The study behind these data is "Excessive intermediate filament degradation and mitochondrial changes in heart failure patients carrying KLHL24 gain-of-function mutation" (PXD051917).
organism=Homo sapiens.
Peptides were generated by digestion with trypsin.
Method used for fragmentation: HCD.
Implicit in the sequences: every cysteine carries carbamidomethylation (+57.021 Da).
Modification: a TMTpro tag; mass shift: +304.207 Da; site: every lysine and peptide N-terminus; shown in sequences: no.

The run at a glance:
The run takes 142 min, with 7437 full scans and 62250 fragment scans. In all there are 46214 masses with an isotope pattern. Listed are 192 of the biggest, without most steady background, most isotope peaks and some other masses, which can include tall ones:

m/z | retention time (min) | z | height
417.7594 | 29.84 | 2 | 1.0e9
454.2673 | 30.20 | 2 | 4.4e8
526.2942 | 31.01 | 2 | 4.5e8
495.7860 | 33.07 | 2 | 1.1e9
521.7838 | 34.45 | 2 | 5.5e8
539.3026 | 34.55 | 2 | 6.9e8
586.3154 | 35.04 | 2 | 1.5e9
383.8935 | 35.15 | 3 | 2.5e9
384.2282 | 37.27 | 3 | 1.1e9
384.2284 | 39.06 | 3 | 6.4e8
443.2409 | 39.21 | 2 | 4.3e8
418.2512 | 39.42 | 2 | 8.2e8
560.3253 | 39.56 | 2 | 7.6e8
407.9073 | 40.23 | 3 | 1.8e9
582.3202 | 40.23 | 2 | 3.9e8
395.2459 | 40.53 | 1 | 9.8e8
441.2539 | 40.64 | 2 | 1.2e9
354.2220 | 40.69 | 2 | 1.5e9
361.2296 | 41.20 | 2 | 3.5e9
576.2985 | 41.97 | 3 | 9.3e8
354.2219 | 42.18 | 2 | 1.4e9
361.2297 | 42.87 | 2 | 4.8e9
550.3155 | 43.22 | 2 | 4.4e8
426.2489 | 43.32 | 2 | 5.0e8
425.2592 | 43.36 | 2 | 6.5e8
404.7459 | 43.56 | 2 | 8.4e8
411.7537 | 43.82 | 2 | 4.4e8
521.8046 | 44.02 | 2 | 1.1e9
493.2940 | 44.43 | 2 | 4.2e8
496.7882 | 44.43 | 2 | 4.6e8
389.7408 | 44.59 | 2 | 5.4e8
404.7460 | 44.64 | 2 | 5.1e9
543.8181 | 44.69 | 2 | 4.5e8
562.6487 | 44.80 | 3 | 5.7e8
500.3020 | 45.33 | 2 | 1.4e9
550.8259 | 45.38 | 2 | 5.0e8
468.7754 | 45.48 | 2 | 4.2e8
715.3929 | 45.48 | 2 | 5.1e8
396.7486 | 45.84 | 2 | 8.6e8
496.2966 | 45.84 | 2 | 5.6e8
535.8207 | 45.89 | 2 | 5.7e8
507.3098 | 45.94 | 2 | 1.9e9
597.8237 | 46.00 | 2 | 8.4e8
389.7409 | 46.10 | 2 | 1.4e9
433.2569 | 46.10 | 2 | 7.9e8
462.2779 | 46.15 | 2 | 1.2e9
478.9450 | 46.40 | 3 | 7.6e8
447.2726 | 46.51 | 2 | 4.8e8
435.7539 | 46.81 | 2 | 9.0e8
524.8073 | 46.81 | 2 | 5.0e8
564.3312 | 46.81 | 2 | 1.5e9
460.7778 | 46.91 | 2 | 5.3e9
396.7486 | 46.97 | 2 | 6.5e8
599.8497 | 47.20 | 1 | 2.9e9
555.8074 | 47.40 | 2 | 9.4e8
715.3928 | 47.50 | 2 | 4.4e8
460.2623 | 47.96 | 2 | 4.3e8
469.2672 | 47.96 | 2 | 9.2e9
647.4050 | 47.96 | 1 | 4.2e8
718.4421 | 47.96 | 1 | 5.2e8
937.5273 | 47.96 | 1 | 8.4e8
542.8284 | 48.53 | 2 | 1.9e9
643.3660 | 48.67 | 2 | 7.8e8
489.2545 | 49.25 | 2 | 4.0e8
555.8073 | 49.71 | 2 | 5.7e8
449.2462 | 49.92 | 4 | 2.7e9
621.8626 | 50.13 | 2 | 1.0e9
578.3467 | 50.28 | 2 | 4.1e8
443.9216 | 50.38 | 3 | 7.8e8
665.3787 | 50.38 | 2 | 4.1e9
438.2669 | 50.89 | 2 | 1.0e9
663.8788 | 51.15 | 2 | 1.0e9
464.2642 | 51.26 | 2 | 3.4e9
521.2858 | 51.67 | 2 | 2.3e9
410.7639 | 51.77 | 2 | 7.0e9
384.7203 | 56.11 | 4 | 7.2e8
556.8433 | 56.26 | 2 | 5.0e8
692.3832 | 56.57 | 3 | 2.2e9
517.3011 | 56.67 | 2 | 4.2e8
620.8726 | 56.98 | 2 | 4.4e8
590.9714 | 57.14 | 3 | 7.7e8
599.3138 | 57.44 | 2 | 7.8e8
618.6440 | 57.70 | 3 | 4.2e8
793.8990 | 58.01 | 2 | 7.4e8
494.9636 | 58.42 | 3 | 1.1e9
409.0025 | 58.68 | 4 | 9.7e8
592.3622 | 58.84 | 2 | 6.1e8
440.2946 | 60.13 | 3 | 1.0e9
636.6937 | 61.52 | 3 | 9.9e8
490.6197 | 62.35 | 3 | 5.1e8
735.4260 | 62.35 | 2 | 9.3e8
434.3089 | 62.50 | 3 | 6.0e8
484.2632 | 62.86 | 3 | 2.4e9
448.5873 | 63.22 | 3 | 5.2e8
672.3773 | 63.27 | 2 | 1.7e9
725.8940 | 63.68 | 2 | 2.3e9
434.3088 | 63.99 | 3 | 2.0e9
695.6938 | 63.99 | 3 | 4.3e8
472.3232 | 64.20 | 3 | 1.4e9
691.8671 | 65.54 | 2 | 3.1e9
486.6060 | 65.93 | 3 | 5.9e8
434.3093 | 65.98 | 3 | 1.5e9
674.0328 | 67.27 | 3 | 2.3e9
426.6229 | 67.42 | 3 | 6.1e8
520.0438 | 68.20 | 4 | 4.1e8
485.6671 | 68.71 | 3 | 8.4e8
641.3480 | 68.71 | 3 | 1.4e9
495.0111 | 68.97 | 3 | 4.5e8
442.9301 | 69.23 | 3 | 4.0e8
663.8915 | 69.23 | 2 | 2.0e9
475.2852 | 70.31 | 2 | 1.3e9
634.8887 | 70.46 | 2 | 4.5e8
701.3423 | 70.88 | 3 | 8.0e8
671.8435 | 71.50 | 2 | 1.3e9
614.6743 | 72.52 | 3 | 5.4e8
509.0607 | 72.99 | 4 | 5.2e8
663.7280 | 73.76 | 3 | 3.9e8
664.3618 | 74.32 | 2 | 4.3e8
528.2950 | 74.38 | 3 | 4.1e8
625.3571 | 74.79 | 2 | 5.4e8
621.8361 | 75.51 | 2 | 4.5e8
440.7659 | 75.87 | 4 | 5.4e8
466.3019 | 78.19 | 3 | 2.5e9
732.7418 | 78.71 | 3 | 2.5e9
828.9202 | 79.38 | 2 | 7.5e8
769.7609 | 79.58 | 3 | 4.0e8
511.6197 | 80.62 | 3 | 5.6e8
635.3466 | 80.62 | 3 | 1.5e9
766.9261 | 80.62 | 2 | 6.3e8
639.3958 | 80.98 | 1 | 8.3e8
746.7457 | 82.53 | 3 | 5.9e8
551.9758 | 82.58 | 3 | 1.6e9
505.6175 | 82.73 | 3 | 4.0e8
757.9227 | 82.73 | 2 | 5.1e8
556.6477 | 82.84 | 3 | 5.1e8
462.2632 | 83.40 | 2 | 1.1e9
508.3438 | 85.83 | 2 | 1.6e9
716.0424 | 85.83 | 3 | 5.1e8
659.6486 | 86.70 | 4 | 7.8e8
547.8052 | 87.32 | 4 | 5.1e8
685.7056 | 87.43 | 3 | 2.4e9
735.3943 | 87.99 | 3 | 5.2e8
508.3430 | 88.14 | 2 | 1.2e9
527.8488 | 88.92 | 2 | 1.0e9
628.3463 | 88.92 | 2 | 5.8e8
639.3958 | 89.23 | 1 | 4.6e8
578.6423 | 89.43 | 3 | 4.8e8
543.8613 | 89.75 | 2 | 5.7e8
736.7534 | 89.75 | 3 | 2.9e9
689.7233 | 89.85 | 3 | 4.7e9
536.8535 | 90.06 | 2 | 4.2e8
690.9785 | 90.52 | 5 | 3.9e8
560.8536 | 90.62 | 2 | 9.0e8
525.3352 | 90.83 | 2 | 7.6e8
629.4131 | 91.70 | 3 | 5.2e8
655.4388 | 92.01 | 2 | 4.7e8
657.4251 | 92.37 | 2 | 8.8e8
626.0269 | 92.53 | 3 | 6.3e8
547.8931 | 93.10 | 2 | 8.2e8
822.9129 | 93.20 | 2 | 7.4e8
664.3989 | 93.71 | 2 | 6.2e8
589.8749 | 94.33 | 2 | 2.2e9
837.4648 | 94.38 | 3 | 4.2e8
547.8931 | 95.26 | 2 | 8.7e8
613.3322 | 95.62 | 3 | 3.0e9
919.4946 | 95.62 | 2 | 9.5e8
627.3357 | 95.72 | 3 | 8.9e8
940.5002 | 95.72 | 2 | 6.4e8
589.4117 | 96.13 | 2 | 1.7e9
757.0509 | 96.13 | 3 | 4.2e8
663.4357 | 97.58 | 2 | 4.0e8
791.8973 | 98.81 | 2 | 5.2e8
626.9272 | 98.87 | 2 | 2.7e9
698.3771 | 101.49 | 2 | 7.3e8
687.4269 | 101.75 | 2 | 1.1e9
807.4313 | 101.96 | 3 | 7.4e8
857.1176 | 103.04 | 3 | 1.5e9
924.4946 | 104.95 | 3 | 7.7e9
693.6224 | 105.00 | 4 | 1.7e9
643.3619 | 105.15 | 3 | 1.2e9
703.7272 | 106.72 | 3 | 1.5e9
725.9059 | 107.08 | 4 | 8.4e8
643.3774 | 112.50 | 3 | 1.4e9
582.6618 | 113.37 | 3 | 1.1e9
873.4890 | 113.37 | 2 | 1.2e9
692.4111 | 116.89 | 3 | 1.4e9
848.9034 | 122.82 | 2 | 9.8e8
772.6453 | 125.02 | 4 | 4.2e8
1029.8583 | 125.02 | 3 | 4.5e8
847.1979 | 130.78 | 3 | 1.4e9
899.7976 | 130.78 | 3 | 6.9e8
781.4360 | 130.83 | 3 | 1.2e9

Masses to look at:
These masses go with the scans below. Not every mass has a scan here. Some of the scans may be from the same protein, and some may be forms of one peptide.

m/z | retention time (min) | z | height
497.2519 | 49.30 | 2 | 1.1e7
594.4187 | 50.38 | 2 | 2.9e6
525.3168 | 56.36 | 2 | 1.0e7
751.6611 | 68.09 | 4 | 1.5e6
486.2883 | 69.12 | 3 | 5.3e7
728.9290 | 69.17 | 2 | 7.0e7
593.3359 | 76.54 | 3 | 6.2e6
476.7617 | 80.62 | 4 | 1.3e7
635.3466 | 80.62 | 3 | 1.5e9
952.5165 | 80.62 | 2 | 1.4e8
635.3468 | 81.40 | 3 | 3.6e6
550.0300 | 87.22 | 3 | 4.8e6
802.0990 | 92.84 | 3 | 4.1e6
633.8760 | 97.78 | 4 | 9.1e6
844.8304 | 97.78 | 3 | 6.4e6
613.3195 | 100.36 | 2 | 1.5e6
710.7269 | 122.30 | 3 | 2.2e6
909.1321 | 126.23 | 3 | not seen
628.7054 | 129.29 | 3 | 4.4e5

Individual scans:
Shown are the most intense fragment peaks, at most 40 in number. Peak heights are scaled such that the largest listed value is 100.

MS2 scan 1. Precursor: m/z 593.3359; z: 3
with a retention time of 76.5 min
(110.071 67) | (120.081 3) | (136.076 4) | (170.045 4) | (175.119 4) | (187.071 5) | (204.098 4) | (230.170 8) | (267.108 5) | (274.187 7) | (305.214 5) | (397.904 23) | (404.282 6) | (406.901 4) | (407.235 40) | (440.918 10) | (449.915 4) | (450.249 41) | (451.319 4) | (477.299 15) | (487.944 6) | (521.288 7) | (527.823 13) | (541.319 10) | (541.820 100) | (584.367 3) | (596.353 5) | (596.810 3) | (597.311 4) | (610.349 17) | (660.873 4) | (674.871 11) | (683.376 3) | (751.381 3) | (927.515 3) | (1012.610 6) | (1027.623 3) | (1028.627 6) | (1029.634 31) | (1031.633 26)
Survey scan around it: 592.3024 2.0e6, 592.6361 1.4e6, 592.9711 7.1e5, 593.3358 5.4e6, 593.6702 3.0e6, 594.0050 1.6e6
Assignments: 204.098 -> y_2 +NA | 521.288 -> b_2 +TD | 477.299 -> b_3++ +K | 541.820 -> b_4++ +E | 610.349 -> b_5++ +H | 674.871 -> b_6++ +E | 187.071 -> y_2-NH3 | 267.108 -> internal EH | 110.071 -> immonium H | 305.214 -> tag ion
Match: TDKEHELLNA (prob. 0.85)

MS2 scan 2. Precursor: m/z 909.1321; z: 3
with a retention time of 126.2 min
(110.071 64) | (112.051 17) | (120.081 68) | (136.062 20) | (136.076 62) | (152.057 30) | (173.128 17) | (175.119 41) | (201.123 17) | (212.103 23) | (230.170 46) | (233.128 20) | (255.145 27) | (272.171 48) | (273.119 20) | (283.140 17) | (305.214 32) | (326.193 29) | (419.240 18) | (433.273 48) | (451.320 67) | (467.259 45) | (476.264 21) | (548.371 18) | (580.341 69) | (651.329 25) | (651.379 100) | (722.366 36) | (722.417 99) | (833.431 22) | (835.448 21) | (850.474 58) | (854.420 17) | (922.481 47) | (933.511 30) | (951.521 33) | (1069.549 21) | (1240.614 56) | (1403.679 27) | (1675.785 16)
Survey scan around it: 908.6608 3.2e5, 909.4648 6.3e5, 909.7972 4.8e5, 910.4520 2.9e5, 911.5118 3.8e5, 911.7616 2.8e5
Assignments: 175.119 -> y_1 +R | 272.171 -> y_2 +P | 419.240 -> y_3 +F | 651.329 -> y_5 +TM | 722.366 -> y_6 +A | 835.448 -> y_7 +L | 922.481 -> y_8 +S | 1069.549 -> y_9 +F | 1240.614 -> y_11 +GN | 1403.679 -> y_12 +Y | 1675.785 -> y_15 +GNT | 433.273 -> b_1 +Q | 580.341 -> b_2 +F | 651.379 -> b_3 +A | 722.417 -> b_4 +A | 850.474 -> b_5 +Q | 951.521 -> b_6 +T | 255.145 -> y_2-NH3 | 933.511 -> b_6-H2O | 173.128 -> internal TV-CO | 201.123 -> internal TV | 273.119 -> internal GNT | 120.081 -> immonium F | 136.076 -> immonium Y | 305.214 -> tag ion
Match: QFAAQTVGNTYGNFSLATMFPR (prob. 0.99)

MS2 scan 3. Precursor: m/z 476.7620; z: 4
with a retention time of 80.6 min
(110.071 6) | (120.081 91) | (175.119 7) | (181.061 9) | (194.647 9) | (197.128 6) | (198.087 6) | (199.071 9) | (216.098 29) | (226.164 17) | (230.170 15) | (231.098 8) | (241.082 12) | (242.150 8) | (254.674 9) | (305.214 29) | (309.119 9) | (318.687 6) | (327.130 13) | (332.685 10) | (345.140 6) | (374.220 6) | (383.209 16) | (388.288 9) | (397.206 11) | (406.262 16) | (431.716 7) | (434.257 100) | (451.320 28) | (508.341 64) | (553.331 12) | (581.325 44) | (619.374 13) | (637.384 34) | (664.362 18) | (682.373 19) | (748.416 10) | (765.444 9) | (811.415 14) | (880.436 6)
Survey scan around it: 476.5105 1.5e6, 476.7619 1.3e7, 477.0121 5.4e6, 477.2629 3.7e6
Assignments: 451.320 -> y_1 +K | 226.164 -> y_1++ | 508.341 -> y_2 +G | 254.674 -> y_2++ | 637.384 -> y_3 +E | 765.444 -> y_4 +Q | 434.257 -> b_1 +E | 581.325 -> b_2 +F | 682.373 -> b_3 +T | 811.415 -> b_4 +E | 619.374 -> y_3-H2O | 748.416 -> y_4-NH3 | 374.220 -> y_4-H2O++ | 664.362 -> b_3-H2O | 880.436 -> b_5-H2O | 406.262 -> a_1 | 553.331 -> a_2 | 198.087 -> internal SQ-H2O | 216.098 -> internal SQ | 231.098 -> internal TE | 242.150 -> internal QL | 327.130 -> internal ESQ-H2O | 345.140 -> internal ESQ | 120.081 -> immonium F | 305.214 -> tag ion
Match: EFTESQLQEGK (prob. 0.99)

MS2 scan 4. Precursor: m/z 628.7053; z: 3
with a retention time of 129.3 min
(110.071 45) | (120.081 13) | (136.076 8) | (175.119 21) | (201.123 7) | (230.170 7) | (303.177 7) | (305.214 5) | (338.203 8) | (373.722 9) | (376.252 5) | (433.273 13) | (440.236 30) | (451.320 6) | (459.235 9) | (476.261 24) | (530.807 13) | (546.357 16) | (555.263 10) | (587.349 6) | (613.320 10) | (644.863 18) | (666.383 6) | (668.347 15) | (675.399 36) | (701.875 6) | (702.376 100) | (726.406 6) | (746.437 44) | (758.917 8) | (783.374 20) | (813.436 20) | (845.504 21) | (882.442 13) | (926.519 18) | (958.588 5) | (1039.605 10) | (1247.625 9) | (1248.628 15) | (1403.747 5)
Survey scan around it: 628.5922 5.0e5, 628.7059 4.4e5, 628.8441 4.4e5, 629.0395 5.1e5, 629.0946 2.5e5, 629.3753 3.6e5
Assignments: 175.119 -> y_1 +R | 476.261 -> y_4 +PGF | 613.320 -> y_5 +H | 726.406 -> y_6 +L | 813.436 -> y_7 +S | 926.519 -> y_8 +L | 1039.605 -> y_9 +L | 376.252 -> b_1 +A | 433.273 -> b_2 +G | 546.357 -> b_3 +I | 675.399 -> b_4 +E | 746.437 -> b_5 +A | 845.504 -> b_6 +V | 958.588 -> b_7 +L | 459.235 -> y_4-NH3 | 201.123 -> internal LS | 110.071 -> immonium H | 120.081 -> immonium F | 305.214 -> tag ion
Match: AGIEAVLLSLHPGFR (prob. 0.99)
Further peaks fit a co-eluting peptide: TRLQQELDDLLVDLDHQR/4 at m/z 628.59, with 303.177 -> y_2 | 440.236 -> y_3 | 555.263 -> y_4 | 668.347 -> y_5 | 783.374 -> y_6 | 882.442 -> y_7 | 1403.747 -> b_9

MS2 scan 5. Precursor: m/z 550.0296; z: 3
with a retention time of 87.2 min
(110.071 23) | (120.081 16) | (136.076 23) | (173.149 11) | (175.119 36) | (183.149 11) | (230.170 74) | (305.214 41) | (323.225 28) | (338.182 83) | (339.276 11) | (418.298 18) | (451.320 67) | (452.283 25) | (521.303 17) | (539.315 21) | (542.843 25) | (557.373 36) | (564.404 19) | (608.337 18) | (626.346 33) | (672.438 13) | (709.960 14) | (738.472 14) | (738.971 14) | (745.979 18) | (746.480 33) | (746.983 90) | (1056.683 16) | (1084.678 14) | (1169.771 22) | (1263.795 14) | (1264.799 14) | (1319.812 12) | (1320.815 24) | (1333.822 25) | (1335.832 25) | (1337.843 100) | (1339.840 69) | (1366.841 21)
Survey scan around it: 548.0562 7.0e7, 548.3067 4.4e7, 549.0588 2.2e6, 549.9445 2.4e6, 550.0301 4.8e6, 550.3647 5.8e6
Assignments: 451.320 -> y_1 +K | 564.404 -> y_2 +L | 418.298 -> b_1 +L | 1084.678 -> b_7 | 542.843 -> b_7++ | 746.480 -> y_4-NH3 | 1056.683 -> y_7-H2O | 557.373 -> b_2-NH3 | 305.214 -> tag ion
Match: LRPITAQLK (prob. 0.90)

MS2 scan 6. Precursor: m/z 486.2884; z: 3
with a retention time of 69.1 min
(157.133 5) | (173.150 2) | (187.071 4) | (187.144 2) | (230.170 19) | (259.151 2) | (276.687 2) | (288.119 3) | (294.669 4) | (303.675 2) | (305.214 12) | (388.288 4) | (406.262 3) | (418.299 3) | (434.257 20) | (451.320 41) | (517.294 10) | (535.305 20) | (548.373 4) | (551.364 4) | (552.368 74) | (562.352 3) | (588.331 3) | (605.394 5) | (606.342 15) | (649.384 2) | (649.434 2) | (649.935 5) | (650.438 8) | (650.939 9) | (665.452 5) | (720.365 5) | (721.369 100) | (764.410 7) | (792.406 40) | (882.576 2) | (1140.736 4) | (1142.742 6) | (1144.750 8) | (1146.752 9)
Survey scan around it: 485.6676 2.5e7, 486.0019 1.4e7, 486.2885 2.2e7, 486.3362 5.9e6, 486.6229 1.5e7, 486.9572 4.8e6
Assignments: 451.320 -> y_1 +K | 552.368 -> y_2 +T | 276.687 -> y_2++ | 665.452 -> y_3 +I | 434.257 -> b_1 +E | 535.305 -> b_2 +T | 606.342 -> b_3 +A | 721.369 -> b_4 +D | 792.406 -> b_5 +A | 517.294 -> b_2-H2O | 588.331 -> b_3-H2O | 406.262 -> a_1 | 764.410 -> a_5 | 187.071 -> internal AD | 288.119 -> internal TAD | 305.214 -> tag ion
Match: ETADAITK (prob. 0.99)

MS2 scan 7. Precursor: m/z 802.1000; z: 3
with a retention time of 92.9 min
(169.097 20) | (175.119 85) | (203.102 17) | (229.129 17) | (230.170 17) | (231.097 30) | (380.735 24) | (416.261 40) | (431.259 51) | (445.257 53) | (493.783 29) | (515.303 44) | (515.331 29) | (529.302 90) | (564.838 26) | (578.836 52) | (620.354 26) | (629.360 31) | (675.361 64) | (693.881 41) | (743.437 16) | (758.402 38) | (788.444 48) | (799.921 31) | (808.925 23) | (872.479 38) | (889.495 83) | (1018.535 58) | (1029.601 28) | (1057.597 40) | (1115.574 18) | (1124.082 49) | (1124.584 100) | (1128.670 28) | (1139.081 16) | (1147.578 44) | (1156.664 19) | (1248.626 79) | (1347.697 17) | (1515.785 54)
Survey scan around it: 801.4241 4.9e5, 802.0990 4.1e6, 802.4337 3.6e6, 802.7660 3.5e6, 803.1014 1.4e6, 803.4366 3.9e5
Assignments: 175.119 -> y_1 +R | 416.261 -> y_4 +GLA | 515.331 -> y_5 +V | 675.361 -> y_6 +C | 788.444 -> y_7 +L | 1018.535 -> y_9 +ET | 1147.578 -> y_10 +E | 1248.626 -> y_11 +T | 1347.697 -> y_12 +V | 380.735 -> b_4++ | 445.257 -> b_5++ +E | 493.783 -> b_6++ +P | 1057.597 -> b_7 +A | 529.302 -> b_7++ | 1156.664 -> b_8 +V | 578.836 -> b_8++ | 629.360 -> b_9++ +T | 693.881 -> b_10++ +E | 1515.785 -> b_11 +E | 758.402 -> b_11++ | 808.925 -> b_12++ +T | 229.129 -> y_2-NH3 | 743.437 -> b_4-NH3 | 872.479 -> b_5-NH3 | 620.354 -> b_9-H2O++ | 799.921 -> b_12-H2O++ | 1029.601 -> a_7 | 1128.670 -> a_8 | 169.097 -> internal PA | 203.102 -> internal TE-CO | 231.097 -> internal TE
Match: IRGEEPAVTEETLCVGLAR (prob. 0.99)

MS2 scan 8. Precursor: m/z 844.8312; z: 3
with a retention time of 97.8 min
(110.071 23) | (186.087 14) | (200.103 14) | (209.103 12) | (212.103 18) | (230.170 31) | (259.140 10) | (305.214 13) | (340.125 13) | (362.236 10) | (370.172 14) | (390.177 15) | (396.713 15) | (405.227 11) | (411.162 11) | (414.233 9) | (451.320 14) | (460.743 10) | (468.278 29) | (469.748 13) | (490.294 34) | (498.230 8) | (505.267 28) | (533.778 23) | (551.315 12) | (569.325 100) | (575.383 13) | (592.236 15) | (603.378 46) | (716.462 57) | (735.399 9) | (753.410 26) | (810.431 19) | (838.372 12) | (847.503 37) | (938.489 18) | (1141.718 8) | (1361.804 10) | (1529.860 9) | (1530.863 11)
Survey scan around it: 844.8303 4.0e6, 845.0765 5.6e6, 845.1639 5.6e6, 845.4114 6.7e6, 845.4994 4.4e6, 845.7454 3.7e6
Assignments: 451.320 -> y_1 +K | 1141.718 -> y_5 | 1361.804 -> y_7 +GY | 362.236 -> b_1 +G | 490.294 -> b_2 +Q | 603.378 -> b_3 +I | 716.462 -> b_4 +L | 847.503 -> b_5 +M | 575.383 -> a_3 | 305.214 -> tag ion
Match: GQILMPNIGYGSNKK (prob. 0.99)

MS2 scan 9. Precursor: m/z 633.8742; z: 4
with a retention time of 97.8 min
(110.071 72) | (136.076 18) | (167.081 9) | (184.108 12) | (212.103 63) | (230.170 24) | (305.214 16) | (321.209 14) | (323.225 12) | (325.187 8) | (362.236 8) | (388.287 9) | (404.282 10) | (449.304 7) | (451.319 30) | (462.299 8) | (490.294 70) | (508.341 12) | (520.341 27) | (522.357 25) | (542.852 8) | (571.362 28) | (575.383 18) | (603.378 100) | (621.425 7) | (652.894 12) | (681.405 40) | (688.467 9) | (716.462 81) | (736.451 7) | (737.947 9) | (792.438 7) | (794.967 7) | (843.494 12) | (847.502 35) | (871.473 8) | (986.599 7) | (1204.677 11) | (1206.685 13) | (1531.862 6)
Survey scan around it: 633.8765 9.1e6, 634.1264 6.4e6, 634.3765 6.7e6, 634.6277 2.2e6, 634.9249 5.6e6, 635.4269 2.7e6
The same neutral mass as scan 8, in a different charge state and at about the same time. The peaks in common include scan 8's b_1, b_2, b_3, b_4, b_5 and y_1.
Assignments: 451.319 -> y_1 +K | 542.852 -> y_4++ +SNK | 571.362 -> y_5++ +G | 652.894 -> y_6++ +Y | 681.405 -> y_7++ +G | 737.947 -> y_8++ +I | 794.967 -> y_9++ +N | 843.494 -> y_10++ +P | 362.236 -> b_1 +G | 490.294 -> b_2 +Q | 603.378 -> b_3 +I | 716.462 -> b_4 +L | 847.502 -> b_5 +M | 462.299 -> a_2 | 575.383 -> a_3 | 688.467 -> a_4 | 184.108 -> internal PN-CO | 212.103 -> internal PN | 325.187 -> internal PNI | 136.076 -> immonium Y | 305.214 -> tag ion
Match: GQILMPNIGYGSNKK (prob. 0.99)

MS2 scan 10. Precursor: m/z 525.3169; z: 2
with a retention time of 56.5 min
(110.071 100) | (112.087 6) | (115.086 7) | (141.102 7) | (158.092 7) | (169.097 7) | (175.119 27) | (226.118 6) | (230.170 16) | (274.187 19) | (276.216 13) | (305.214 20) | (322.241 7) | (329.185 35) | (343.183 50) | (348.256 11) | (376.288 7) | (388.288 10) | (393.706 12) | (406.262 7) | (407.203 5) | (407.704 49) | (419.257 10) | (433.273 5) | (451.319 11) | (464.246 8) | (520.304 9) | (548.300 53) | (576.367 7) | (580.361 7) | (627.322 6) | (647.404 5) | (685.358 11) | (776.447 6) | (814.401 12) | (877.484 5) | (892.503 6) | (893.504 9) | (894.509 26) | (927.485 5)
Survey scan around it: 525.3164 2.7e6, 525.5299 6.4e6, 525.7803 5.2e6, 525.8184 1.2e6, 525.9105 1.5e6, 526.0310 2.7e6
Assignments: 175.119 -> y_1 +R | 274.187 -> y_2 +V | 406.262 -> b_1 +T | 576.367 -> b_3 +VA | 647.404 -> b_4 +A | 776.447 -> b_5 +E | 158.092 -> y_1-NH3 | 112.087 -> immonium R-NH3 | 305.214 -> tag ion
Match: TVAAEVR (prob. 0.90)

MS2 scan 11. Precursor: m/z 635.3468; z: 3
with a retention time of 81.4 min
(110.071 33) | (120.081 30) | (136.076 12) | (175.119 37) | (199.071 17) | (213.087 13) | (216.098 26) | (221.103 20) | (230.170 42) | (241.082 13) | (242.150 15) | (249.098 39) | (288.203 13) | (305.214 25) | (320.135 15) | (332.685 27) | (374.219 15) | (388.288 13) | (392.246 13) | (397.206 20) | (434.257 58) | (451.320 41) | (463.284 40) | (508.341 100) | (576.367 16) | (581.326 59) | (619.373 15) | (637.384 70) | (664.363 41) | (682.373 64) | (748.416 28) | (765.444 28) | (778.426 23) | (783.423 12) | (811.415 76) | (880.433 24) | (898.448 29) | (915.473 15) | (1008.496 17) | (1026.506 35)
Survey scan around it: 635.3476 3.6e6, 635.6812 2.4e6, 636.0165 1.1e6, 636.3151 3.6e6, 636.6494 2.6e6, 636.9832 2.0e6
The same neutral mass as scan 3, at another charge. Shared peaks include scan 3's b_1, b_2, b_3, b_4, y_1, y_2, y_3 and y_4.
Assignments: 451.320 -> y_1 +K | 508.341 -> y_2 +G | 637.384 -> y_3 +E | 765.444 -> y_4 +Q | 434.257 -> b_1 +E | 581.326 -> b_2 +F | 682.373 -> b_3 +T | 811.415 -> b_4 +E | 898.448 -> b_5 +S | 1026.506 -> b_6 +Q | 619.373 -> y_3-H2O | 748.416 -> y_4-NH3 | 374.219 -> y_4-H2O++ | 664.363 -> b_3-H2O | 880.433 -> b_5-H2O | 1008.496 -> b_6-H2O | 783.423 -> a_4 | 216.098 -> internal SQ | 242.150 -> internal QL | 120.081 -> immonium F | 305.214 -> tag ion
Match: EFTESQLQEGK (prob. 0.99)

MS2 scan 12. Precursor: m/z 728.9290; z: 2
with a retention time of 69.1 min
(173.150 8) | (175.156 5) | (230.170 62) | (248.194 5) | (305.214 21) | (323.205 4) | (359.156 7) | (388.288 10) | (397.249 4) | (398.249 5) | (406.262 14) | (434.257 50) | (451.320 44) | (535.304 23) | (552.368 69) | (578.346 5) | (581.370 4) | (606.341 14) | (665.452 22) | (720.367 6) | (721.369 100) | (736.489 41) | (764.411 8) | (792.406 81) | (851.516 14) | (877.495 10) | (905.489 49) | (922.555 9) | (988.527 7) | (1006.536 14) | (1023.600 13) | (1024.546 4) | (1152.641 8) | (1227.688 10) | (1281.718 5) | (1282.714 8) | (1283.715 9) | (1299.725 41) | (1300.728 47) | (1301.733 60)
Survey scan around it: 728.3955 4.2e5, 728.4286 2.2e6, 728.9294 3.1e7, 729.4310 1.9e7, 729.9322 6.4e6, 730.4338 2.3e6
Same neutral mass as scan 6, in a different charge state and at about the same time. The peaks in common include scan 6's b_1, b_2, b_3, b_4, b_5, y_1, y_2 and y_3.
Assignments: 451.320 -> y_1 +K | 552.368 -> y_2 +T | 665.452 -> y_3 +I | 736.489 -> y_4 +A | 851.516 -> y_5 +D | 922.555 -> y_6 +A | 1023.600 -> y_7 +T | 434.257 -> b_1 +E | 535.304 -> b_2 +T | 606.341 -> b_3 +A | 721.369 -> b_4 +D | 792.406 -> b_5 +A | 905.489 -> b_6 +I | 1006.536 -> b_7 +T | 988.527 -> b_7-H2O | 406.262 -> a_1 | 578.346 -> a_3 | 764.411 -> a_5 | 877.495 -> a_6 | 359.156 -> internal TADA | 305.214 -> tag ion
Match: ETADAITK (prob. 0.99)

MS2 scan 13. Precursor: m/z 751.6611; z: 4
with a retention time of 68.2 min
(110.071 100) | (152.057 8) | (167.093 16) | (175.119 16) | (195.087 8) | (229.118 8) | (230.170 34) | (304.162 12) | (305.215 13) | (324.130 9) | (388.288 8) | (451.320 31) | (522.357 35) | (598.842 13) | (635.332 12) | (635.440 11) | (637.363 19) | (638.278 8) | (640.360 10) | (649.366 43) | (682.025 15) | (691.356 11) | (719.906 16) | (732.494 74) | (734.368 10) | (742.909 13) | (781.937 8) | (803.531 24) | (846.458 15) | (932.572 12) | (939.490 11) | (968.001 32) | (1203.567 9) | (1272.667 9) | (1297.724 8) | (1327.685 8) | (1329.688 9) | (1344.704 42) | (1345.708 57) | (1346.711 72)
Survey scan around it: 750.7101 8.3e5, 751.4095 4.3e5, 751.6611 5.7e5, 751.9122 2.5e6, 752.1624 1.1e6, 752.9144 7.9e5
Assignments: 451.320 -> y_1 +K | 522.357 -> y_2 +A | 635.440 -> y_3 +I | 732.494 -> y_4 +P | 803.531 -> y_5 +A | 932.572 -> y_6 +E | 635.332 -> b_4 | 598.842 -> b_6++ +KE | 1297.724 -> b_7 +T | 649.366 -> b_7++ | 781.937 -> b_10++ +PPA | 846.458 -> b_11++ +E | 939.490 -> b_13++ +GE | 968.001 -> b_14++ +G | 691.356 -> b_15+++ +H | 734.368 -> b_16+++ +E | 640.360 -> b_7-H2O++ | 167.093 -> internal GH-CO | 195.087 -> internal GH | 324.130 -> internal EGH | 110.071 -> immonium H | 305.215 -> tag ion
Match: ASGDKETPPAEGEGHEAPIAK (prob. 0.99)

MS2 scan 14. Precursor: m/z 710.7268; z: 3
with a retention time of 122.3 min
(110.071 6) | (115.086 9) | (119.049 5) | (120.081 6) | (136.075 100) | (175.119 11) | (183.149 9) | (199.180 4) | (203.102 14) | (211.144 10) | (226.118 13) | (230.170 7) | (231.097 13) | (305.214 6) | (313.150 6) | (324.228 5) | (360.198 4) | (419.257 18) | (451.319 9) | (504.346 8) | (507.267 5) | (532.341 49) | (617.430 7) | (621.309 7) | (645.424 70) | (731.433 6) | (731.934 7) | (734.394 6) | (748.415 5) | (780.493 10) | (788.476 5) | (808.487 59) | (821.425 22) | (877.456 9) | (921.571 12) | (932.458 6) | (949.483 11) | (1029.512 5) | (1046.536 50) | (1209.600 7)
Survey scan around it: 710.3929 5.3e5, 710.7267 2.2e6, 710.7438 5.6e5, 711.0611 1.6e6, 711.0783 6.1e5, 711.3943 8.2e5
Assignments: 175.119 -> y_1 +R | 360.198 -> y_3 +AN | 507.267 -> y_4 +F | 621.309 -> y_5 +N | 734.394 -> y_6 +L | 821.425 -> y_7 +S | 949.483 -> y_8 +Q | 1046.536 -> y_9 +P | 1209.600 -> y_10 +Y | 419.257 -> b_1 +N | 532.341 -> b_2 +L | 645.424 -> b_3 +L | 808.487 -> b_4 +Y | 921.571 -> b_5 +I | 932.458 -> y_8-NH3 | 1029.512 -> y_9-NH3 | 504.346 -> a_2 | 617.430 -> a_3 | 780.493 -> a_4 | 226.118 -> internal PQ | 313.150 -> internal PQS | 120.081 -> immonium F | 136.075 -> immonium Y | 305.214 -> tag ion
Match: NLLYIYPQSLNFANR (prob. 0.99)

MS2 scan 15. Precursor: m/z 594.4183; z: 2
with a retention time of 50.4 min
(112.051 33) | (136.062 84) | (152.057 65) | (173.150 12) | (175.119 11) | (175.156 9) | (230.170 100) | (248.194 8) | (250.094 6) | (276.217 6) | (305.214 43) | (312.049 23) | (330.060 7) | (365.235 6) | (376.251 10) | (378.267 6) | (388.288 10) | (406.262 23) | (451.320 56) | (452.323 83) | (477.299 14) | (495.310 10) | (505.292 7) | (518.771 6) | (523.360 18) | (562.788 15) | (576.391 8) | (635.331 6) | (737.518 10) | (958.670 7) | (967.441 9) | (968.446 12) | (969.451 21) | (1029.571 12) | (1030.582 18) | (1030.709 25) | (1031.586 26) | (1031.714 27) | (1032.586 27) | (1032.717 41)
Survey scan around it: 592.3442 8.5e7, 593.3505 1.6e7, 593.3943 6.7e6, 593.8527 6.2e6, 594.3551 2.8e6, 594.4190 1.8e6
Assignments: no ion series assigned
Match: not identified

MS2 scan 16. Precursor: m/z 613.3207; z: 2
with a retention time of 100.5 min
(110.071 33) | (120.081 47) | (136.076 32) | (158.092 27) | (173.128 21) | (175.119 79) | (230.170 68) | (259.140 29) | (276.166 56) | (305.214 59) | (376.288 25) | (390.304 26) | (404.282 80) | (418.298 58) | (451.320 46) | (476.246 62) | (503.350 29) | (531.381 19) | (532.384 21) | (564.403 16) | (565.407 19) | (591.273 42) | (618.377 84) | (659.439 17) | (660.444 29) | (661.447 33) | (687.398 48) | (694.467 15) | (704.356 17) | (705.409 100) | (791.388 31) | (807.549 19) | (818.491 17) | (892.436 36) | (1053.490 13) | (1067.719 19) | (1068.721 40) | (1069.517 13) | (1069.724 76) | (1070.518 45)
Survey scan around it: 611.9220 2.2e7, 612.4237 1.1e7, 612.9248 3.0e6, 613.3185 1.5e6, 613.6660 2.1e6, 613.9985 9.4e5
Assignments: 175.119 -> y_1 +R | 158.092 -> y_1-NH3 | 120.081 -> immonium F | 136.076 -> immonium Y | 305.214 -> tag ion
Match: MFGTYFR (prob. 0.60)
Further peaks fit a co-eluting peptide: VVDSLQTSLDAETR/3 at m/z 613.33, with 276.166 -> y_2 | 476.246 -> y_4 | 503.350 -> b_2 | 591.273 -> y_5 | 618.377 -> b_3 | 704.356 -> y_6 | 705.409 -> b_4 | 791.388 -> y_7 | 818.491 -> b_5 | 892.436 -> y_8

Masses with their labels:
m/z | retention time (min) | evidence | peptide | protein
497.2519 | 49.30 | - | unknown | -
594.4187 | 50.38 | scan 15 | unknown | -
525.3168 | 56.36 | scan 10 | TVAAEVR | DOCK7 (or a close relative)
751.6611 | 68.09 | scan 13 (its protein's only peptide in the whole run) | ASGDKETPPAEGEGHEAPIAK | SH3PXD2A (rests on one peptide)
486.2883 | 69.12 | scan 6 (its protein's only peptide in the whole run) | ETADAITK | REEP5 (rests on one peptide)
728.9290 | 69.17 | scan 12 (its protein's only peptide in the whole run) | ETADAITK | REEP5 (rests on one peptide)
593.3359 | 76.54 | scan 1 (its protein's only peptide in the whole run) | TDKEHELLNA | ICA1 (rests on one peptide)
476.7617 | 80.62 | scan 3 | EFTESQLQEGK | TAGLN
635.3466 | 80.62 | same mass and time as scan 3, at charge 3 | EFTESQLQEGK | TAGLN
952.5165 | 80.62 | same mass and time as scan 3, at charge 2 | EFTESQLQEGK | TAGLN
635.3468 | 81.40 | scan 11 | EFTESQLQEGK | TAGLN
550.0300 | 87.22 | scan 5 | LRPITAQLK | DOCK7
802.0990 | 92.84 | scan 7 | IRGEEPAVTEETLCVGLAR | DPH5
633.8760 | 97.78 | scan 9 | GQILMPNIGYGSNKK | RPL32
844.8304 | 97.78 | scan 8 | GQILMPNIGYGSNKK | RPL32
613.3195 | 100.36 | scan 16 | MFGTYFR (uncertain) | DOCK7 (or a close relative), if the peptide is right
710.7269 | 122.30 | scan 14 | NLLYIYPQSLNFANR | DOCK7
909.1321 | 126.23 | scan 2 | QFAAQTVGNTYGNFSLATMFPR | UBXN4
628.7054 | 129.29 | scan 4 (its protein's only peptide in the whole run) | AGIEAVLLSLHPGFR | GDPGP1 (rests on one peptide)

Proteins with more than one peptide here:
- Scans 5, 10 and 14: 3 peptides of Dedicator of cytokinesis protein 7 (DOCK7, Q96N67). These scans cover residues 14-20, 502-510 and 562-576 of its 2140 residues. 1 of the peptides could also come from a close relative. Scan 16 may belong here too.